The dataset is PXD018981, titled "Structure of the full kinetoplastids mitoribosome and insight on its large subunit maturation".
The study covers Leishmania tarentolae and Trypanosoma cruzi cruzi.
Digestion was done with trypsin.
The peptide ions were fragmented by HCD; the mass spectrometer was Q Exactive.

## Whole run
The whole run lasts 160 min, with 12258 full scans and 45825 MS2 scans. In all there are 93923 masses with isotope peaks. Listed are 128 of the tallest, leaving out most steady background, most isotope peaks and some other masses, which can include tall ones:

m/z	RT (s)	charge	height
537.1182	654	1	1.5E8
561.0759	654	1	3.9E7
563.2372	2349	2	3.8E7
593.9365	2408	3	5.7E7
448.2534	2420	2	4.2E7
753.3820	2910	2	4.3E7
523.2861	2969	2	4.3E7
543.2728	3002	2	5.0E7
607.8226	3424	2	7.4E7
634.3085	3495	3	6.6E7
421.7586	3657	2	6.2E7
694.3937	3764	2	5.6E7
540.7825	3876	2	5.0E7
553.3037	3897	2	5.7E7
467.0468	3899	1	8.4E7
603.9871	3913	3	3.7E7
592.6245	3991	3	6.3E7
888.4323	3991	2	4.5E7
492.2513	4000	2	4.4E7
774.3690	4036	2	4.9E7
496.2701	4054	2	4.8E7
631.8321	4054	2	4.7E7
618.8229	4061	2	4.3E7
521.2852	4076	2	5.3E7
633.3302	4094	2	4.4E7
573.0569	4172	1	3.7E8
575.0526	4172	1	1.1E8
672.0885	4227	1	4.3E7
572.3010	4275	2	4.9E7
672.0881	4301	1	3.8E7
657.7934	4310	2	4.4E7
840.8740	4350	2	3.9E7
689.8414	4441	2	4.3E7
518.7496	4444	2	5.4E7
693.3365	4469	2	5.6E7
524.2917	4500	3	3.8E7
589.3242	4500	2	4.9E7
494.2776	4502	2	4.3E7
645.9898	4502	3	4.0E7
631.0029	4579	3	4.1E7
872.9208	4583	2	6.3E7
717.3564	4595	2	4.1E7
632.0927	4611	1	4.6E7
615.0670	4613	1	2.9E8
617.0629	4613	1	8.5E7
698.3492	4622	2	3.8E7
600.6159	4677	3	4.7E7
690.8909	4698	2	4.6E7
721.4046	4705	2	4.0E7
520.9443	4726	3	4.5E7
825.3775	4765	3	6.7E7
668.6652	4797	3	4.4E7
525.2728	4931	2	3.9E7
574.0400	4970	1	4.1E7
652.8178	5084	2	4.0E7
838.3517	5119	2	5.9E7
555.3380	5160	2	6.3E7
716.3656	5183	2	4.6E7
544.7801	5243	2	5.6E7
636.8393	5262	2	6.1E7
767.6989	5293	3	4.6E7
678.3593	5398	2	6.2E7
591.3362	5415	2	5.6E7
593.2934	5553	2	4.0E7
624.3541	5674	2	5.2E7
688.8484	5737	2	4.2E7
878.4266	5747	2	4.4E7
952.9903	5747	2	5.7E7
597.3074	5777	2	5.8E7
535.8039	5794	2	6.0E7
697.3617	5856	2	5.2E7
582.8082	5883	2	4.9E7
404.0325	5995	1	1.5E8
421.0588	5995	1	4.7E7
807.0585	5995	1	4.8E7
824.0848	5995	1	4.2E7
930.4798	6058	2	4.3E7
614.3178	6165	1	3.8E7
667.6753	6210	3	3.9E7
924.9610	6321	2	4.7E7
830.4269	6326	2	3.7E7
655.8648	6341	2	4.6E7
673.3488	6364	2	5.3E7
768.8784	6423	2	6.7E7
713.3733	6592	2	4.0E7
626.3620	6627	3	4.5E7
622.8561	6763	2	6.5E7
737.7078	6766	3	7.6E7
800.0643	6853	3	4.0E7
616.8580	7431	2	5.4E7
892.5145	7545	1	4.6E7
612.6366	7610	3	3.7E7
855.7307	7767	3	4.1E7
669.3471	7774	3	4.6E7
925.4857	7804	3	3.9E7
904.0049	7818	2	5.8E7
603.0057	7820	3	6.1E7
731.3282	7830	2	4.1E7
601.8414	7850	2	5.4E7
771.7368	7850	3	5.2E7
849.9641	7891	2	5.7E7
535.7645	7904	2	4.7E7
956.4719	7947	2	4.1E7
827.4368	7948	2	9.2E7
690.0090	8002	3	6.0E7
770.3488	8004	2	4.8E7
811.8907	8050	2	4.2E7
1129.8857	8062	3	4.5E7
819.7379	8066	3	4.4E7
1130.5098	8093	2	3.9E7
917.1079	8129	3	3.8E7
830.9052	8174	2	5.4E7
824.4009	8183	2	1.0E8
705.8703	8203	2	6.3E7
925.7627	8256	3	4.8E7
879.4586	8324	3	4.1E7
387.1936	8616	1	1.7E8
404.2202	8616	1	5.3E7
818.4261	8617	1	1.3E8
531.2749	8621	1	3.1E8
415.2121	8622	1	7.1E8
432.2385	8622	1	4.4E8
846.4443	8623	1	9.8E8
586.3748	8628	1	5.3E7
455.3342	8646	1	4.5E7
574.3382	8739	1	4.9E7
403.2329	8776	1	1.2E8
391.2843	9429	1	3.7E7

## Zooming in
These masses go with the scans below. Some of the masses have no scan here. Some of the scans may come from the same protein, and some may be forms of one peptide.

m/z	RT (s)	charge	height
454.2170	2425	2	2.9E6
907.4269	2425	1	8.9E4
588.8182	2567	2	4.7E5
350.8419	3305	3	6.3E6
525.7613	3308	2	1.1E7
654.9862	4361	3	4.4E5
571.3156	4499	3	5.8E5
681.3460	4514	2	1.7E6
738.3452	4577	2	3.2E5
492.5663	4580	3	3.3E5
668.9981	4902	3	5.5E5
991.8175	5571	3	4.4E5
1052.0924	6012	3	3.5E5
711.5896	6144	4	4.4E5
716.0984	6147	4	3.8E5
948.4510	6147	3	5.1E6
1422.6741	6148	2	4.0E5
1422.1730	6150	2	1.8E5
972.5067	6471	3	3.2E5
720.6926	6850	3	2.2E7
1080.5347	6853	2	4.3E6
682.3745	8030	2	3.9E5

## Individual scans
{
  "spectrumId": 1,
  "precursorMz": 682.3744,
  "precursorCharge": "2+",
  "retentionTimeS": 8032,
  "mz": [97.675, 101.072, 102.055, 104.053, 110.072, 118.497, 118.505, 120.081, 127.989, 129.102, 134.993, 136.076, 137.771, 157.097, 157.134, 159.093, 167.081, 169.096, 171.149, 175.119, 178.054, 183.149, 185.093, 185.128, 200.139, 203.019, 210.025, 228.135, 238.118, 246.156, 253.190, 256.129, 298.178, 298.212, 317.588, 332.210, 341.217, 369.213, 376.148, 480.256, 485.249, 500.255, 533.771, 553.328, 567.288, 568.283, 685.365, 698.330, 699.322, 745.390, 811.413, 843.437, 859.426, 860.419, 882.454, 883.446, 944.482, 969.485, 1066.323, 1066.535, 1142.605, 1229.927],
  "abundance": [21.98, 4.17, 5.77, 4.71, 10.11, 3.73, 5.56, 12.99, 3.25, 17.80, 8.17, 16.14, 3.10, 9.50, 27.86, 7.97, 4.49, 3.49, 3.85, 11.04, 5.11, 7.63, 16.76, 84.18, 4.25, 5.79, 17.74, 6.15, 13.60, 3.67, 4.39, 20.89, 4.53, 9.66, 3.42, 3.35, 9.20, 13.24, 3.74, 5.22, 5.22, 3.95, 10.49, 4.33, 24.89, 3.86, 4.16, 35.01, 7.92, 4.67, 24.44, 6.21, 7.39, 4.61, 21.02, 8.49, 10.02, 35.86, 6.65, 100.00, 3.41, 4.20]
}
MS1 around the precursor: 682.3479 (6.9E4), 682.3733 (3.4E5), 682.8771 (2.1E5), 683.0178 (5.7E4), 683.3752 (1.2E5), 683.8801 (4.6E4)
Peak annotations:
175.12  y1
246.16  y2
480.26  y4
567.29  y5
698.33  y6
811.41  y7
882.45  y8
969.49  y9
485.25  y9++
1066.54  y10
533.77  y10++
185.13  b2
298.21  b3
157.13  a2
157.10  int. PS-CO
167.08  int. PS-H2O
185.09  int. PS
238.12  int. PSA-H2O
256.13  int. PSA
298.18  int. LPS
369.21  int. ALPS
500.26  int. PSALM
104.05  Imm-M
120.08  Imm-F
Leading candidate: LALPSALMSSFAR
Estimated confidence: 0.99
Not ruled out: none

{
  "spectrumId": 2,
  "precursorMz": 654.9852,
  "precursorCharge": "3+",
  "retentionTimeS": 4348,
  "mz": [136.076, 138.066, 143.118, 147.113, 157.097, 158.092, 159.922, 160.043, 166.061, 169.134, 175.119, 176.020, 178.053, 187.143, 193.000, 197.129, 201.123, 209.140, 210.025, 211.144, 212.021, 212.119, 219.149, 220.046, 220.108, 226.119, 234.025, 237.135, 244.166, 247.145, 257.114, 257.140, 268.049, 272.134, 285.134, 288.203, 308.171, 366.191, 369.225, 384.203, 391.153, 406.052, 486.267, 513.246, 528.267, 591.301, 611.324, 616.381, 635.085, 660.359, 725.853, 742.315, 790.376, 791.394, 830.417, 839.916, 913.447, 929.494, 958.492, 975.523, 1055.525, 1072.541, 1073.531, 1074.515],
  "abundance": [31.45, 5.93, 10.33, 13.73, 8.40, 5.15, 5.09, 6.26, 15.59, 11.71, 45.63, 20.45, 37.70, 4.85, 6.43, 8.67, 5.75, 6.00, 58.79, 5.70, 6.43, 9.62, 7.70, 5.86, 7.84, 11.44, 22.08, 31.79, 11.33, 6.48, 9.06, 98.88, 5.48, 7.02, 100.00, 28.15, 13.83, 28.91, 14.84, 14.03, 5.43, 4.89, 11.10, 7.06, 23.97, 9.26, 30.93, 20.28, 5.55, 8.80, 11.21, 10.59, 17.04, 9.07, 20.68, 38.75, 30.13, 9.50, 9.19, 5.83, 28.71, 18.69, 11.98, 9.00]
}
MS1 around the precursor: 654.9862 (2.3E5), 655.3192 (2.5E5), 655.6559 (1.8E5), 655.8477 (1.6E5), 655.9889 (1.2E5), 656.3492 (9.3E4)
Peak annotations:
175.12  y1
616.38  y5
611.32  y10++
725.85  y13++
790.38  y14++
839.92  y15++
913.45  y16++
285.13  b2
384.20  b3
513.25  b4
742.32  b7
158.09  y1-NH3
272.13  y2-NH3
366.19  b3-H2O
257.14  a2
219.15  int. FV-CO
247.15  int. FV
486.27  int. RDTL
136.08  Imm-Y
Leading candidate: HFVEGGDYGNRDTLINR
Estimated confidence: 0.90
Not ruled out: none

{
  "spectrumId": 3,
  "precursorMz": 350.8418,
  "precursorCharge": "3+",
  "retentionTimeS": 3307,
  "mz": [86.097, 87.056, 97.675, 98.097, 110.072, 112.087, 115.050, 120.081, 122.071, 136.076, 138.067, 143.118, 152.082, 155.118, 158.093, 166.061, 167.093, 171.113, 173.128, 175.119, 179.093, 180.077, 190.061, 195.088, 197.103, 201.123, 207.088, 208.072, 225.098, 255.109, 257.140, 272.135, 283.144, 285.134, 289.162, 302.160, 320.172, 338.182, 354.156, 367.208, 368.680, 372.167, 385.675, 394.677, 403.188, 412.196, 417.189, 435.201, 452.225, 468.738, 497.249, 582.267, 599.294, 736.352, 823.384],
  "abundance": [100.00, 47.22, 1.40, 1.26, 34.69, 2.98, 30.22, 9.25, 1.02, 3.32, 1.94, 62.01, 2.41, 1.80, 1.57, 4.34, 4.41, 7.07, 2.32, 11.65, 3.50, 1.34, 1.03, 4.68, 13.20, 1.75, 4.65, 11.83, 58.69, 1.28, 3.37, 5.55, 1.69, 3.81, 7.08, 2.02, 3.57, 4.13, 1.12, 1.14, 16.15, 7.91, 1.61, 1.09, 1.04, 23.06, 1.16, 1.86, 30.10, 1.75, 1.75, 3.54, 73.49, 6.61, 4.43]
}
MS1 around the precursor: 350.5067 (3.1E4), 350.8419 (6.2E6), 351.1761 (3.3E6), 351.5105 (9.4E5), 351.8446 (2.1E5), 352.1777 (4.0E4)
Peak annotations:
175.12  y1
289.16  y2
736.35  y5
368.68  y5++
823.38  y6
412.20  y6++
468.74  y7++
497.25  y8++
115.05  b2
452.23  b5
599.29  b6
158.09  y1-NH3
272.14  y2-NH3
435.20  y3-NH3
582.27  y4-NH3
403.19  y6-H2O++
87.06  a2
143.12  int. GL-CO
171.11  int. GL
173.13  int. LS-CO
197.10  int. SH-CO
201.12  int. LS
207.09  int. SH-H2O
225.10  int. SH
257.14  int. HF-CO
285.13  int. HF
320.17  int. LSH-H2O
338.18  int. LSH
354.16  int. SHF-H2O
372.17  int. SHF
86.10  Imm-L/I
110.07  Imm-H
112.09  Imm-R-NH3
120.08  Imm-F
136.08  Imm-Y
Leading candidate: GGLSHFYNR
Estimated confidence: 0.99
Not ruled out: none

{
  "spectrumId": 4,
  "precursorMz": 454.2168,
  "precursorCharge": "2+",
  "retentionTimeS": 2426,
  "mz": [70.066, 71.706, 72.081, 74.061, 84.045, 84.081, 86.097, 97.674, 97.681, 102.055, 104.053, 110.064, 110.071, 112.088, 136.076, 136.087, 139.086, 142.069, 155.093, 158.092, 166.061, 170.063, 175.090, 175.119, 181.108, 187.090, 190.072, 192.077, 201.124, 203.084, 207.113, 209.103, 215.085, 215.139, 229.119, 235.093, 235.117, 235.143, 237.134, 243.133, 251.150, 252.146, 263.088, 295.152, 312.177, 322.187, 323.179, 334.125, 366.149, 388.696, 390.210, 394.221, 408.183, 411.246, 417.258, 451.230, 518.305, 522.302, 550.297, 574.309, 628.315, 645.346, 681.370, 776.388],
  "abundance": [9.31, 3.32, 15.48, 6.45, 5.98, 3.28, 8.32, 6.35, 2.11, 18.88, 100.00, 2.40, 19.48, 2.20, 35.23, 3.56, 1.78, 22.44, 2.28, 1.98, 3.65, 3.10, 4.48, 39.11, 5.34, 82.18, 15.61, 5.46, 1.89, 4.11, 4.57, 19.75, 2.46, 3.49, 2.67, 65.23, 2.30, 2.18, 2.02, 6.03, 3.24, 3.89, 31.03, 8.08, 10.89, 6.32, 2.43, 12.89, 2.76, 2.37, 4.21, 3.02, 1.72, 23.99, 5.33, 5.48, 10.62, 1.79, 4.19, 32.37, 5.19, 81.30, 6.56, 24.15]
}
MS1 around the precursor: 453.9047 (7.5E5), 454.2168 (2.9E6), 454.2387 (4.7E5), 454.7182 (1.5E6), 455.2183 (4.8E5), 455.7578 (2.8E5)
Peak annotations:
175.12  y1
312.18  y2
411.25  y3
574.31  y4
645.35  y5
323.18  y5++
776.39  y6
388.70  y6++
263.09  b2
334.13  b3
158.09  y1-NH3
295.15  y2-NH3
394.22  y3-NH3
628.32  y5-NH3
235.09  a2
175.09  int. MA-CO
203.08  int. MA
237.13  int. VH
366.15  int. MAY
72.08  Imm-V
104.05  Imm-M
110.07  Imm-H
112.09  Imm-R-NH3
136.08  Imm-Y
Leading candidate: MMAYVHR
Estimated confidence: 0.99
Not ruled out: none
Another precursor seems to contribute: AHLEVEYTNRK [z=3] - b2 209.10, b3 322.19, y3 417.26, b4 451.23, y4 518.31, b5 550.30, y5 681.37

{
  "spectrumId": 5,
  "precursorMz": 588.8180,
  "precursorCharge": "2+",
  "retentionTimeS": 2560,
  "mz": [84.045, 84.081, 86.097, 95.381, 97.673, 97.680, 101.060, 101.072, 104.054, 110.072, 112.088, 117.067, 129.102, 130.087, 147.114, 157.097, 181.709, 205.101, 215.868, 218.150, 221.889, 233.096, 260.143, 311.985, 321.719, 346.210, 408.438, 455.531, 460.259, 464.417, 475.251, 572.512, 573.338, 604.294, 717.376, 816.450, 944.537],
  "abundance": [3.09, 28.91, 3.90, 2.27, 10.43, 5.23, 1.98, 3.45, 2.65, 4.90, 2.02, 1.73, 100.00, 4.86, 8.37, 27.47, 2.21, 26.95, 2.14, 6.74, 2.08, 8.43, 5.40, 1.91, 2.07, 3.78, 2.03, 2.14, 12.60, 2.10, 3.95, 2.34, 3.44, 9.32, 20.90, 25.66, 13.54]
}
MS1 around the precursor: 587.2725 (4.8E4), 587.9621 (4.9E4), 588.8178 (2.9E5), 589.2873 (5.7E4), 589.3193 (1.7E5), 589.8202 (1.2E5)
Peak annotations:
147.11  y1
218.15  y2
346.21  y3
475.25  y4
604.29  y5
717.38  y6
816.45  y7
944.54  y8
233.10  b2
460.26  b4
573.34  b5
129.10  y1-H2O
130.09  y1-NH3
205.10  a2
260.14  int. MK
84.05  Imm-E-H2O
84.08  Imm-K-NH3
86.10  Imm-L/I
101.07  Imm-Q
104.05  Imm-M
Leading candidate: TMKVLEEQAK
Estimated confidence: 0.99
Not ruled out: none

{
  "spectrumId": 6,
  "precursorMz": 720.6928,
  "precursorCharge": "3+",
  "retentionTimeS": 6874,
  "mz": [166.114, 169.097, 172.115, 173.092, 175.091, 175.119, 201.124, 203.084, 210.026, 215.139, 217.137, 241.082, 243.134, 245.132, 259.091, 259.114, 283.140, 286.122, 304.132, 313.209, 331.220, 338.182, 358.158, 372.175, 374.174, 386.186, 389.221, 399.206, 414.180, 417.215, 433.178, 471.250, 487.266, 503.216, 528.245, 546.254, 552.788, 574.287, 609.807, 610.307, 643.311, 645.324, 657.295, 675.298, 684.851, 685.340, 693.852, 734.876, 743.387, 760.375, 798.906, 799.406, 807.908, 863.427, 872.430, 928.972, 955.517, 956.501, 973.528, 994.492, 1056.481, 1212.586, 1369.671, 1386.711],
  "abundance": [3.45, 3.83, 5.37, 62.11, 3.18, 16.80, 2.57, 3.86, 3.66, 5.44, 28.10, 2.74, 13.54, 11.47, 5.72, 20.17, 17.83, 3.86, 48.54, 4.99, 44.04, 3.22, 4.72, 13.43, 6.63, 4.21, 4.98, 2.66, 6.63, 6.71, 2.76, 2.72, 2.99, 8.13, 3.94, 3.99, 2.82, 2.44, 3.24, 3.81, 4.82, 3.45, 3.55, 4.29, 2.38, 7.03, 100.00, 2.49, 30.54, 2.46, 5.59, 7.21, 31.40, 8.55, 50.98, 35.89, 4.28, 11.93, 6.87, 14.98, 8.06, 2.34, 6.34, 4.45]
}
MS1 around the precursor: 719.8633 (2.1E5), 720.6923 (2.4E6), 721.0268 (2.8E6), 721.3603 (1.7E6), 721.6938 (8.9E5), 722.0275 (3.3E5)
Peak annotations:
175.12  y1
331.22  y2
166.11  y2++
973.53  y8
487.27  y8++
552.79  y9++
609.81  y10++
645.32  y11++
693.85  y12++
743.39  y13++
807.91  y14++
872.43  y15++
928.97  y16++
994.49  y17++
173.09  b2
304.13  b3
417.22  b4
546.25  b5
675.30  b6
313.21  y2-H2O
760.38  y6-NH3
955.52  y8-H2O
956.50  y8-NH3
1369.67  y12-NH3
684.85  y12-H2O++
685.34  y12-NH3++
734.88  y13-NH3++
798.91  y14-H2O++
863.43  y15-H2O++
286.12  b3-H2O
399.21  b4-H2O
528.25  b5-H2O
657.30  b6-H2O
389.22  a4
169.10  int. PA
175.09  int. AM-CO
201.12  int. VT
203.08  int. AM
215.14  int. LE-CO
217.14  int. ML-CO
241.08  int. EE-H2O
243.13  int. LE
245.13  int. ML
259.09  int. EE
283.14  int. PAN
358.16  int. EEV
372.18  int. LEE
374.17  int. MLE
414.18  int. PANM
503.22  int. MLEE
643.31  int. PVTMVD
610.31  y10++ M+1
799.41  y14-H2O++ M+1
Leading candidate: TAMLEEVPANMPVTMVDRR
Estimated confidence: 0.99
Not ruled out: none

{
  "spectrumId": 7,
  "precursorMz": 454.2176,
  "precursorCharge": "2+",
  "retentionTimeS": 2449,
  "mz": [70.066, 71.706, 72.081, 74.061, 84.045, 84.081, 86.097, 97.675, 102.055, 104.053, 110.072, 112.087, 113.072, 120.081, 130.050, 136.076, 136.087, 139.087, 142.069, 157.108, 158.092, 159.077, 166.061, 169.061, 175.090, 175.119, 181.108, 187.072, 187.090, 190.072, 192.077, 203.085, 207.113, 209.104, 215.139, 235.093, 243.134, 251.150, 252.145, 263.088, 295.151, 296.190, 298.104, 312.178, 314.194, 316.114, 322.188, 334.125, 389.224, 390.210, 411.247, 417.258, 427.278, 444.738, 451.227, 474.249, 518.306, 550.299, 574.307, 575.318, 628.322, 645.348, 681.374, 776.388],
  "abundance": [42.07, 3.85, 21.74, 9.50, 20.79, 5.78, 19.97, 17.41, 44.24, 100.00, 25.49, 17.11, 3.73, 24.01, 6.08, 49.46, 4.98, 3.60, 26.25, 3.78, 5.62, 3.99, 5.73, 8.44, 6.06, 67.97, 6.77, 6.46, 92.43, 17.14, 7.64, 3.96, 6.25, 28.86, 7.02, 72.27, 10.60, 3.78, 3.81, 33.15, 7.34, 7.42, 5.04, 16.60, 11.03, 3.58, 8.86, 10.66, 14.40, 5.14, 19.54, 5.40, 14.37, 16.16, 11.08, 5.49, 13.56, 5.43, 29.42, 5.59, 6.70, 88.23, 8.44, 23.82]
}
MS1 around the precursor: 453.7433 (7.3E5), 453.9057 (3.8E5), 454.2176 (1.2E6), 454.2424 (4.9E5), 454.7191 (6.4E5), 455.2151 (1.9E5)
Same precursor as scan 4 and at about the same time. The peaks in common include that scan's b2, b3, y1, y2, y3, y4, y5 and y6.
Peak annotations:
175.12  y1
312.18  y2
411.25  y3
574.31  y4
645.35  y5
776.39  y6
263.09  b2
334.13  b3
157.11  y1-H2O
158.09  y1-NH3
295.15  y2-NH3
628.32  y5-NH3
316.11  b3-H2O
235.09  a2
175.09  int. MA-CO
203.09  int. MA
72.08  Imm-V
104.05  Imm-M
110.07  Imm-H
112.09  Imm-R-NH3
136.08  Imm-Y
Leading candidate: MMAYVHR
Estimated confidence: 0.99
Not ruled out: none
Another precursor seems to contribute: AHLEVEYTNRK [z=3] - b2 209.10, b3 322.19, y3 417.26, b4 451.23, y4 518.31, b5 550.30

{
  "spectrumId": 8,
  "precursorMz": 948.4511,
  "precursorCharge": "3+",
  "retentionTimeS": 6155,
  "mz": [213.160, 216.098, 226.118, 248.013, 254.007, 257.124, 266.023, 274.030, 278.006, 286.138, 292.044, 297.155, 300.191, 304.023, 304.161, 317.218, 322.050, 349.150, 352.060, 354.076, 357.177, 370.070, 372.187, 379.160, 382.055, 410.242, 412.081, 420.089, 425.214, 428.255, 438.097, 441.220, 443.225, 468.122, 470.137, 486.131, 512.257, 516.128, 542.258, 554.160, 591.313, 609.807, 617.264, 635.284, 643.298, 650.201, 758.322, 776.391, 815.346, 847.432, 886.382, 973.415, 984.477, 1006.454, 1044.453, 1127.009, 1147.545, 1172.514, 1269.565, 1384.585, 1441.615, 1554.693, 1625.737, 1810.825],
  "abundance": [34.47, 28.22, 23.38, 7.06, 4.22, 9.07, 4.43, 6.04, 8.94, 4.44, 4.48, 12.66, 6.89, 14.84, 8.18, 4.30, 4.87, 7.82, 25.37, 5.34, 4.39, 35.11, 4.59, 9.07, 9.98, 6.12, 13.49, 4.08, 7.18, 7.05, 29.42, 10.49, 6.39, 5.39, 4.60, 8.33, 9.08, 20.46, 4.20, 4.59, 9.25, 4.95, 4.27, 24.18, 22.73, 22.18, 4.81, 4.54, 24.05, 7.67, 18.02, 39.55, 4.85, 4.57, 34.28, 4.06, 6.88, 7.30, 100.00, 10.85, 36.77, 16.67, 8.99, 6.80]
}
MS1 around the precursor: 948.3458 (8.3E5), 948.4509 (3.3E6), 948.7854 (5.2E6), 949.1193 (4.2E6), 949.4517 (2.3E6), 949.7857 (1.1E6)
Peak annotations:
304.16  y2
441.22  y3
512.26  y4
643.30  y5
758.32  y6
815.35  y7
886.38  y8
973.42  y9
1044.45  y10
1172.51  y11
1269.57  y12
635.28  y12++
1384.59  y13
1441.62  y14
1554.69  y15
1625.74  y16
1810.83  y18
1127.01  y23++
213.16  b2
300.19  b3
591.31  b5
776.39  b7
847.43  b8
410.24  b4-H2O
216.10  int. SQ
226.12  int. PQ
257.12  int. GQA
286.14  int. LGD
297.16  int. PQA
349.15  int. QYG
357.18  int. ALGD
372.19  int. ASVN
379.16  int. SQY
Leading candidate: LVSQYGQASVNAALGDPQASAGDMAHER
Estimated confidence: 0.99
Not ruled out: none

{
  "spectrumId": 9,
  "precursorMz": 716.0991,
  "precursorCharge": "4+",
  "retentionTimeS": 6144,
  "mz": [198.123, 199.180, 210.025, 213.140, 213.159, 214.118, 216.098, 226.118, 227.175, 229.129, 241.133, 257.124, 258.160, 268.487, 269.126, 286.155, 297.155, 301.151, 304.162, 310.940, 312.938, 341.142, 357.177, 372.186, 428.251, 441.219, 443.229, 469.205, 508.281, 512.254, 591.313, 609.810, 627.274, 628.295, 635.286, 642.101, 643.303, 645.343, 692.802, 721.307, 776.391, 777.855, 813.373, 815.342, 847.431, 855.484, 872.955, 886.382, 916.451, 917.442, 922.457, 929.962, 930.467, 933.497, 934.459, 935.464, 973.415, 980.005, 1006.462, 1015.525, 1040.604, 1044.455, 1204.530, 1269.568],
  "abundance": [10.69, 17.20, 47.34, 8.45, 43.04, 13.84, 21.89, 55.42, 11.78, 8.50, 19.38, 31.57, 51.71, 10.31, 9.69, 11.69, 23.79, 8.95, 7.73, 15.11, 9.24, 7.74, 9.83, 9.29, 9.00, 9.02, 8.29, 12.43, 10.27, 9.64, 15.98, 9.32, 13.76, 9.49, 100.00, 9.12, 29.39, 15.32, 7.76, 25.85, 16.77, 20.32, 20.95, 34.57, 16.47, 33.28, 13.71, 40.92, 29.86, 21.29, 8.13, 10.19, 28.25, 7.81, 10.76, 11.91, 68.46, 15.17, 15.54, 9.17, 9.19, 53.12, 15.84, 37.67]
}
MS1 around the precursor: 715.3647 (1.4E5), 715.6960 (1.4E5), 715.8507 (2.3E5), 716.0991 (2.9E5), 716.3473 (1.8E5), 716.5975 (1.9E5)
Peak annotations:
304.16  y2
441.22  y3
512.25  y4
643.30  y5
815.34  y7
886.38  y8
973.42  y9
1044.46  y10
213.16  b2
428.25  b4
591.31  b5
776.39  b7
847.43  b8
934.46  b9
286.16  y2-H2O
916.45  b9-H2O
917.44  b9-NH3
1015.53  b10-H2O
1269.57  b26-H2O++
216.10  int. SAG
257.12  int. GQA
301.15  int. SVN
357.18  int. ALGD
372.19  int. ASVN
935.46  b9 M+1
Leading candidate: LVSQYGQASVNAALGDP[Oxidation]QASAGDMAHER selected as M+2
Estimated confidence: 0.90
Not ruled out: none

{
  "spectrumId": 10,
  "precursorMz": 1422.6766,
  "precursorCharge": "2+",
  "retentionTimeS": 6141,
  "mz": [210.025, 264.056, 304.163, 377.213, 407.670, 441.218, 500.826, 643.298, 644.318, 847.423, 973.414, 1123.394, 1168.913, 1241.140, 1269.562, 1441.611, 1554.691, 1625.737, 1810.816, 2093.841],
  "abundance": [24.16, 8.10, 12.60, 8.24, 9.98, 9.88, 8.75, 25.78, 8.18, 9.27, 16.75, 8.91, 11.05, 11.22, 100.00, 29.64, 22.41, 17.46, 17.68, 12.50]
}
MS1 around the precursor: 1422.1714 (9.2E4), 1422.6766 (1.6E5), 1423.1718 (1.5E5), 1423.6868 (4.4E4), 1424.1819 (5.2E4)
Peak annotations:
304.16  y2
441.22  y3
643.30  y5
973.41  y9
1269.56  y12
1441.61  y14
1554.69  y15
1625.74  y16
1810.82  y18
847.42  b8
Leading candidate: LVSQYGQASVNAALGDPQASAGDMAHER selected as M+1
Estimated confidence: 0.90
Not ruled out: none

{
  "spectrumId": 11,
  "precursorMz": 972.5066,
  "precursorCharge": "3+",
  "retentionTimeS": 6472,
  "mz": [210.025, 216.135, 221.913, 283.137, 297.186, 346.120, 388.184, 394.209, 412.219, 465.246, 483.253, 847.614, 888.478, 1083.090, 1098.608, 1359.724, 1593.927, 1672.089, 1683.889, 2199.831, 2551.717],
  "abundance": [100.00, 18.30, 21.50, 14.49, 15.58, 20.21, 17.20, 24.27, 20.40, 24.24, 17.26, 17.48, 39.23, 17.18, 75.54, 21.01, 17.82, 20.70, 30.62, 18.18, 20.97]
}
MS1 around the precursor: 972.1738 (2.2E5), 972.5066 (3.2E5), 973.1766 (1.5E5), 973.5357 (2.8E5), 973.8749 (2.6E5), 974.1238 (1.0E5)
Peak annotations:
888.48  y8
1098.61  y10
1359.72  y13
1683.89  y17
388.18  b5
283.14  b4-H2O
483.25  b6-H2O
412.22  int. PAGVS
Leading candidate: AASASIASEEVSKPAGVSSSPLPLSTSLDR selected as M+1
Estimated confidence: 0.60
Not ruled out: none

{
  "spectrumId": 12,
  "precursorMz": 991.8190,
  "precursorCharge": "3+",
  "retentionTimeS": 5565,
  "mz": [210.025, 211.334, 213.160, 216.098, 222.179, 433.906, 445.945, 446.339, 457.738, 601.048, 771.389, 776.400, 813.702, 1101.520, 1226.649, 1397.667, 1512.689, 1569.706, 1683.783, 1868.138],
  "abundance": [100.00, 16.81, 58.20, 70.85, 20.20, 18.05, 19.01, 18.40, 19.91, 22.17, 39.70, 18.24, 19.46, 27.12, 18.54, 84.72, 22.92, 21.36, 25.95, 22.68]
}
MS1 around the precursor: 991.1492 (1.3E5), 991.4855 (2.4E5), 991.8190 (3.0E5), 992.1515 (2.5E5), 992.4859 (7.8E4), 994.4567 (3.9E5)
Peak annotations:
771.39  y6
1101.52  y10
1397.67  y13
1512.69  y14
1569.71  y15
213.16  b2
776.40  b7
216.10  int. SQ
Leading candidate: LVSQYGQASVNAALGDPQASAGDMAHERK selected as M+2
Estimated confidence: 0.90
Not ruled out: none

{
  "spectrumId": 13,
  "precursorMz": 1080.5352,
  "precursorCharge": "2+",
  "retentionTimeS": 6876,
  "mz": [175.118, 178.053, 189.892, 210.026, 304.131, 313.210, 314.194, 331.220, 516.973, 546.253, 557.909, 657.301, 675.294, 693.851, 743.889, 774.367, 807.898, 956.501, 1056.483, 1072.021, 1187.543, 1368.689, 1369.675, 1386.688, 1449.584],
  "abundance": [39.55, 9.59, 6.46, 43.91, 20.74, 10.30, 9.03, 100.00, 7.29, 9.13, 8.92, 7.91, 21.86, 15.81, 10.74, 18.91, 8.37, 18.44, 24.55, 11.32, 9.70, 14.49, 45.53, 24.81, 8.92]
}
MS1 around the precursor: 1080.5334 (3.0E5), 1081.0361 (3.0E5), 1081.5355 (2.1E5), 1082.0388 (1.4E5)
The same neutral mass as scan 6, at another charge and at about the same time. Recurring here: scan 6's b3, b5, b6, y1, y2, y12++ and y14++.
Peak annotations:
175.12  y1
331.22  y2
1386.69  y12
693.85  y12++
807.90  y14++
304.13  b3
546.25  b5
675.29  b6
774.37  b7
1056.48  b10
1187.54  b11
313.21  y2-H2O
314.19  y2-NH3
956.50  y8-NH3
1368.69  y12-H2O
1369.68  y12-NH3
657.30  b6-H2O
1072.02  p-NH3++
Leading candidate: TAMLEEVPANMPVTMVDRR
Estimated confidence: 0.90
Not ruled out: none

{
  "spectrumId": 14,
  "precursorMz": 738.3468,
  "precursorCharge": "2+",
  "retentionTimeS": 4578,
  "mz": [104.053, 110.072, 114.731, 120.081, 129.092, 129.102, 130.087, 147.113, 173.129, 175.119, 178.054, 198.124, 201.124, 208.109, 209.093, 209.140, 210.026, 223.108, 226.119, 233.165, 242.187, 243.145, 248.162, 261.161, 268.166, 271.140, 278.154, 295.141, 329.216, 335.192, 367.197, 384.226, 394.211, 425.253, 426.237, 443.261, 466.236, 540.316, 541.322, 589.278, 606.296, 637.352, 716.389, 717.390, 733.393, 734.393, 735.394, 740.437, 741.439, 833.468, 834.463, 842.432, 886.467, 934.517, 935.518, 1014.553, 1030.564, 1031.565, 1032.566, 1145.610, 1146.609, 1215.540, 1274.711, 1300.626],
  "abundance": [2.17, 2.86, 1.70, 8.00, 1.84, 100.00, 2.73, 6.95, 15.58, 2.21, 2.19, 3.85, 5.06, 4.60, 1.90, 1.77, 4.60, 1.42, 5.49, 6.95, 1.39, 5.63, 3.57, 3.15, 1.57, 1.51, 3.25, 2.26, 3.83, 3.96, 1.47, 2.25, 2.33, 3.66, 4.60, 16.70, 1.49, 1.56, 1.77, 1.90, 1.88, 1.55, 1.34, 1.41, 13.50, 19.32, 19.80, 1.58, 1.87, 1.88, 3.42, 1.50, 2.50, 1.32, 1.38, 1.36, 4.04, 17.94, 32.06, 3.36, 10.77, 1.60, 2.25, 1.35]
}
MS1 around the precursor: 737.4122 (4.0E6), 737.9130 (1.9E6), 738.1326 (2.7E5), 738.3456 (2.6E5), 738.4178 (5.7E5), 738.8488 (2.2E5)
Peak annotations:
147.11  y1
278.15  y2
606.30  y5
842.43  y7
1215.54  y10
261.16  b2
129.10  y1-H2O
130.09  y1-NH3
589.28  y5-NH3
233.17  a2
104.05  Imm-M
110.07  Imm-H
120.08  Imm-F
Leading candidate: IFDEEHVQAEMK
Estimated confidence: 0.90
Not ruled out: none
Another precursor seems to contribute: SIKNPTVPGLMSTK [z=2] - b2 201.12, y2 248.16, y3 335.19, b4 443.26, y4 466.24, b5 540.32, y7 733.39, b7 740.44, y10 1030.56

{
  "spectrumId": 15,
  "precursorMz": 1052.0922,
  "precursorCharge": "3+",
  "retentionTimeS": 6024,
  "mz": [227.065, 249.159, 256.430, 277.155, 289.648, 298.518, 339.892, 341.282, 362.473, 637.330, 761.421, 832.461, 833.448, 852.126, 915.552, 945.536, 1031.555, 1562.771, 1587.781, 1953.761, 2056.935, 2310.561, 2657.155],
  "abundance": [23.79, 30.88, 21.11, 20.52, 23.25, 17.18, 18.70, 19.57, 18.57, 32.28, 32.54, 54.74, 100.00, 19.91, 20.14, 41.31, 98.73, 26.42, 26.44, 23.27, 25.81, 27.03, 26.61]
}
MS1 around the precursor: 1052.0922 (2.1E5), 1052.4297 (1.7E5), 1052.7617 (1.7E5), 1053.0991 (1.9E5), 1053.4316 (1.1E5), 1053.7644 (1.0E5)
Peak annotations: -
Leading candidate: unknown

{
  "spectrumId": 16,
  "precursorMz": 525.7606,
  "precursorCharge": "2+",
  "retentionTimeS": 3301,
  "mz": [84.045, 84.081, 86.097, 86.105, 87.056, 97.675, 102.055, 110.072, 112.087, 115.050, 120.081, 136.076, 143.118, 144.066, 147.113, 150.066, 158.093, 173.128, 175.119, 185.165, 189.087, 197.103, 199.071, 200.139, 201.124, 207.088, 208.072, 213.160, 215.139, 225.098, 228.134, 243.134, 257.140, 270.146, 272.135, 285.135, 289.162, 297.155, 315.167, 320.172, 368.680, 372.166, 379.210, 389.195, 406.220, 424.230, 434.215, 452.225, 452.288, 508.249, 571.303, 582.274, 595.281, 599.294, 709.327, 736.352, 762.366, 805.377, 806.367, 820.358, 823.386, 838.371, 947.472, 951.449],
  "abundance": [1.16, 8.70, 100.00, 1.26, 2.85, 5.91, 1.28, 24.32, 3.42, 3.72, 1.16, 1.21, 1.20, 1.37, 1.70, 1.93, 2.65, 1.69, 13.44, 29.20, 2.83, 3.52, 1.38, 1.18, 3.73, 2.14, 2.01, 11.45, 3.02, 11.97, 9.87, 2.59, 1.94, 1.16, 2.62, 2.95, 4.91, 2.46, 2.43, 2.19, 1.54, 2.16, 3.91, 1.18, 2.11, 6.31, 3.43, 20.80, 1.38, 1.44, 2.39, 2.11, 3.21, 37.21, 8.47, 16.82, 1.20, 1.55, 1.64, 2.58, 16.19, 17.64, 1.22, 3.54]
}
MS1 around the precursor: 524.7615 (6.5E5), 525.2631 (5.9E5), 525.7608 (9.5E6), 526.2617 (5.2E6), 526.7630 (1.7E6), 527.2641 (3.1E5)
Same neutral mass as scan 3, at another charge and at about the same time. Shared peaks include that scan's b2, b5, b6, y1, y2, y5, y5++ and y6.
Peak annotations:
175.12  y1
289.16  y2
736.35  y5
368.68  y5++
823.39  y6
115.05  b2
228.13  b3
315.17  b4
452.23  b5
599.29  b6
158.09  y1-NH3
272.14  y2-NH3
582.27  y4-NH3
805.38  y6-H2O
297.16  b4-H2O
434.22  b5-H2O
87.06  a2
200.14  a3
424.23  a5
571.30  a6
173.13  int. LS-CO
197.10  int. SH-CO
201.12  int. LS
207.09  int. SH-H2O
225.10  int. SH
257.14  int. HF-CO
285.14  int. HF
372.17  int. SHF
86.10  Imm-L/I
110.07  Imm-H
112.09  Imm-R-NH3
120.08  Imm-F
136.08  Imm-Y
Leading candidate: GGLSHFYNR
Estimated confidence: 0.99
Not ruled out: none

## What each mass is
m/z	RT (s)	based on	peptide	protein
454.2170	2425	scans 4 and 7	MMAYVHR	Uncharacterized protein (A0A640KLS8)
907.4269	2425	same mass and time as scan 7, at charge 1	MMAYVHR	Uncharacterized protein (A0A640KLS8)
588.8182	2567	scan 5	TMKVLEEQAK	Uncharacterized protein (A0A640KLS8)
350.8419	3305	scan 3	GGLSHFYNR	Uncharacterized protein (A0A640KLS8)
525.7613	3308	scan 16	GGLSHFYNR	Uncharacterized protein (A0A640KLS8)
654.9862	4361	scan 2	HFVEGGDYGNRDTLINR	60S ribosomal protein L7, putative (A0A640KII0)
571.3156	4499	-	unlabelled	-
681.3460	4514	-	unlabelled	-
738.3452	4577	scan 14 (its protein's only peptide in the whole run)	IFDEEHVQAEMK	Putative cytochrome oxidase subunit IV (O61086) (rests on one peptide)
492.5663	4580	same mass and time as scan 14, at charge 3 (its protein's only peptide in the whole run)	IFDEEHVQAEMK	Putative cytochrome oxidase subunit IV (O61086) (rests on one peptide)
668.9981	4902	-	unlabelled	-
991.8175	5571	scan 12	LVSQYGQASVNAALGDPQASAGDMAHERK selected as M+2	Uncharacterized protein (A0A640KLS8)
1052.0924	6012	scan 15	unlabelled	-
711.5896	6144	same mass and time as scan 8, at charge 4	LVSQYGQASVNAALGDPQASAGDMAHER	Uncharacterized protein (A0A640KLS8)
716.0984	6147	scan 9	LVSQYGQASVNAALGDP[Oxidation]QASAGDMAHER selected as M+2	Uncharacterized protein (A0A640KLS8)
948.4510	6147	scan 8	LVSQYGQASVNAALGDPQASAGDMAHER	Uncharacterized protein (A0A640KLS8)
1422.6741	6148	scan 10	LVSQYGQASVNAALGDPQASAGDMAHER selected as M+1	Uncharacterized protein (A0A640KLS8)
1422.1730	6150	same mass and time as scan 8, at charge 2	LVSQYGQASVNAALGDPQASAGDMAHER	Uncharacterized protein (A0A640KLS8)
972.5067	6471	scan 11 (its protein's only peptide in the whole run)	AASASIASEEVSKPAGVSSSPLPLSTSLDR selected as M+1 (uncertain)	Uncharacterized protein (A0A640KWH1), if the peptide is right (rests on one peptide)
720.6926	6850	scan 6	TAMLEEVPANMPVTMVDRR	Uncharacterized protein (A0A640KLS8)
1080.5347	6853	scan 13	TAMLEEVPANMPVTMVDRR	Uncharacterized protein (A0A640KLS8)
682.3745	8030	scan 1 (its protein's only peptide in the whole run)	LALPSALMSSFAR	Uncharacterized protein (A0A640KWH1) (rests on one peptide)

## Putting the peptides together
- Scans 3, 4, 5, 6, 7, 8, 9, 10, 12, 13 and 16: 6 peptides of Uncharacterized protein (LtaPh_2916800, A0A640KLS8). These scans cover residues 72-106 and 155-193 of its 232 residues.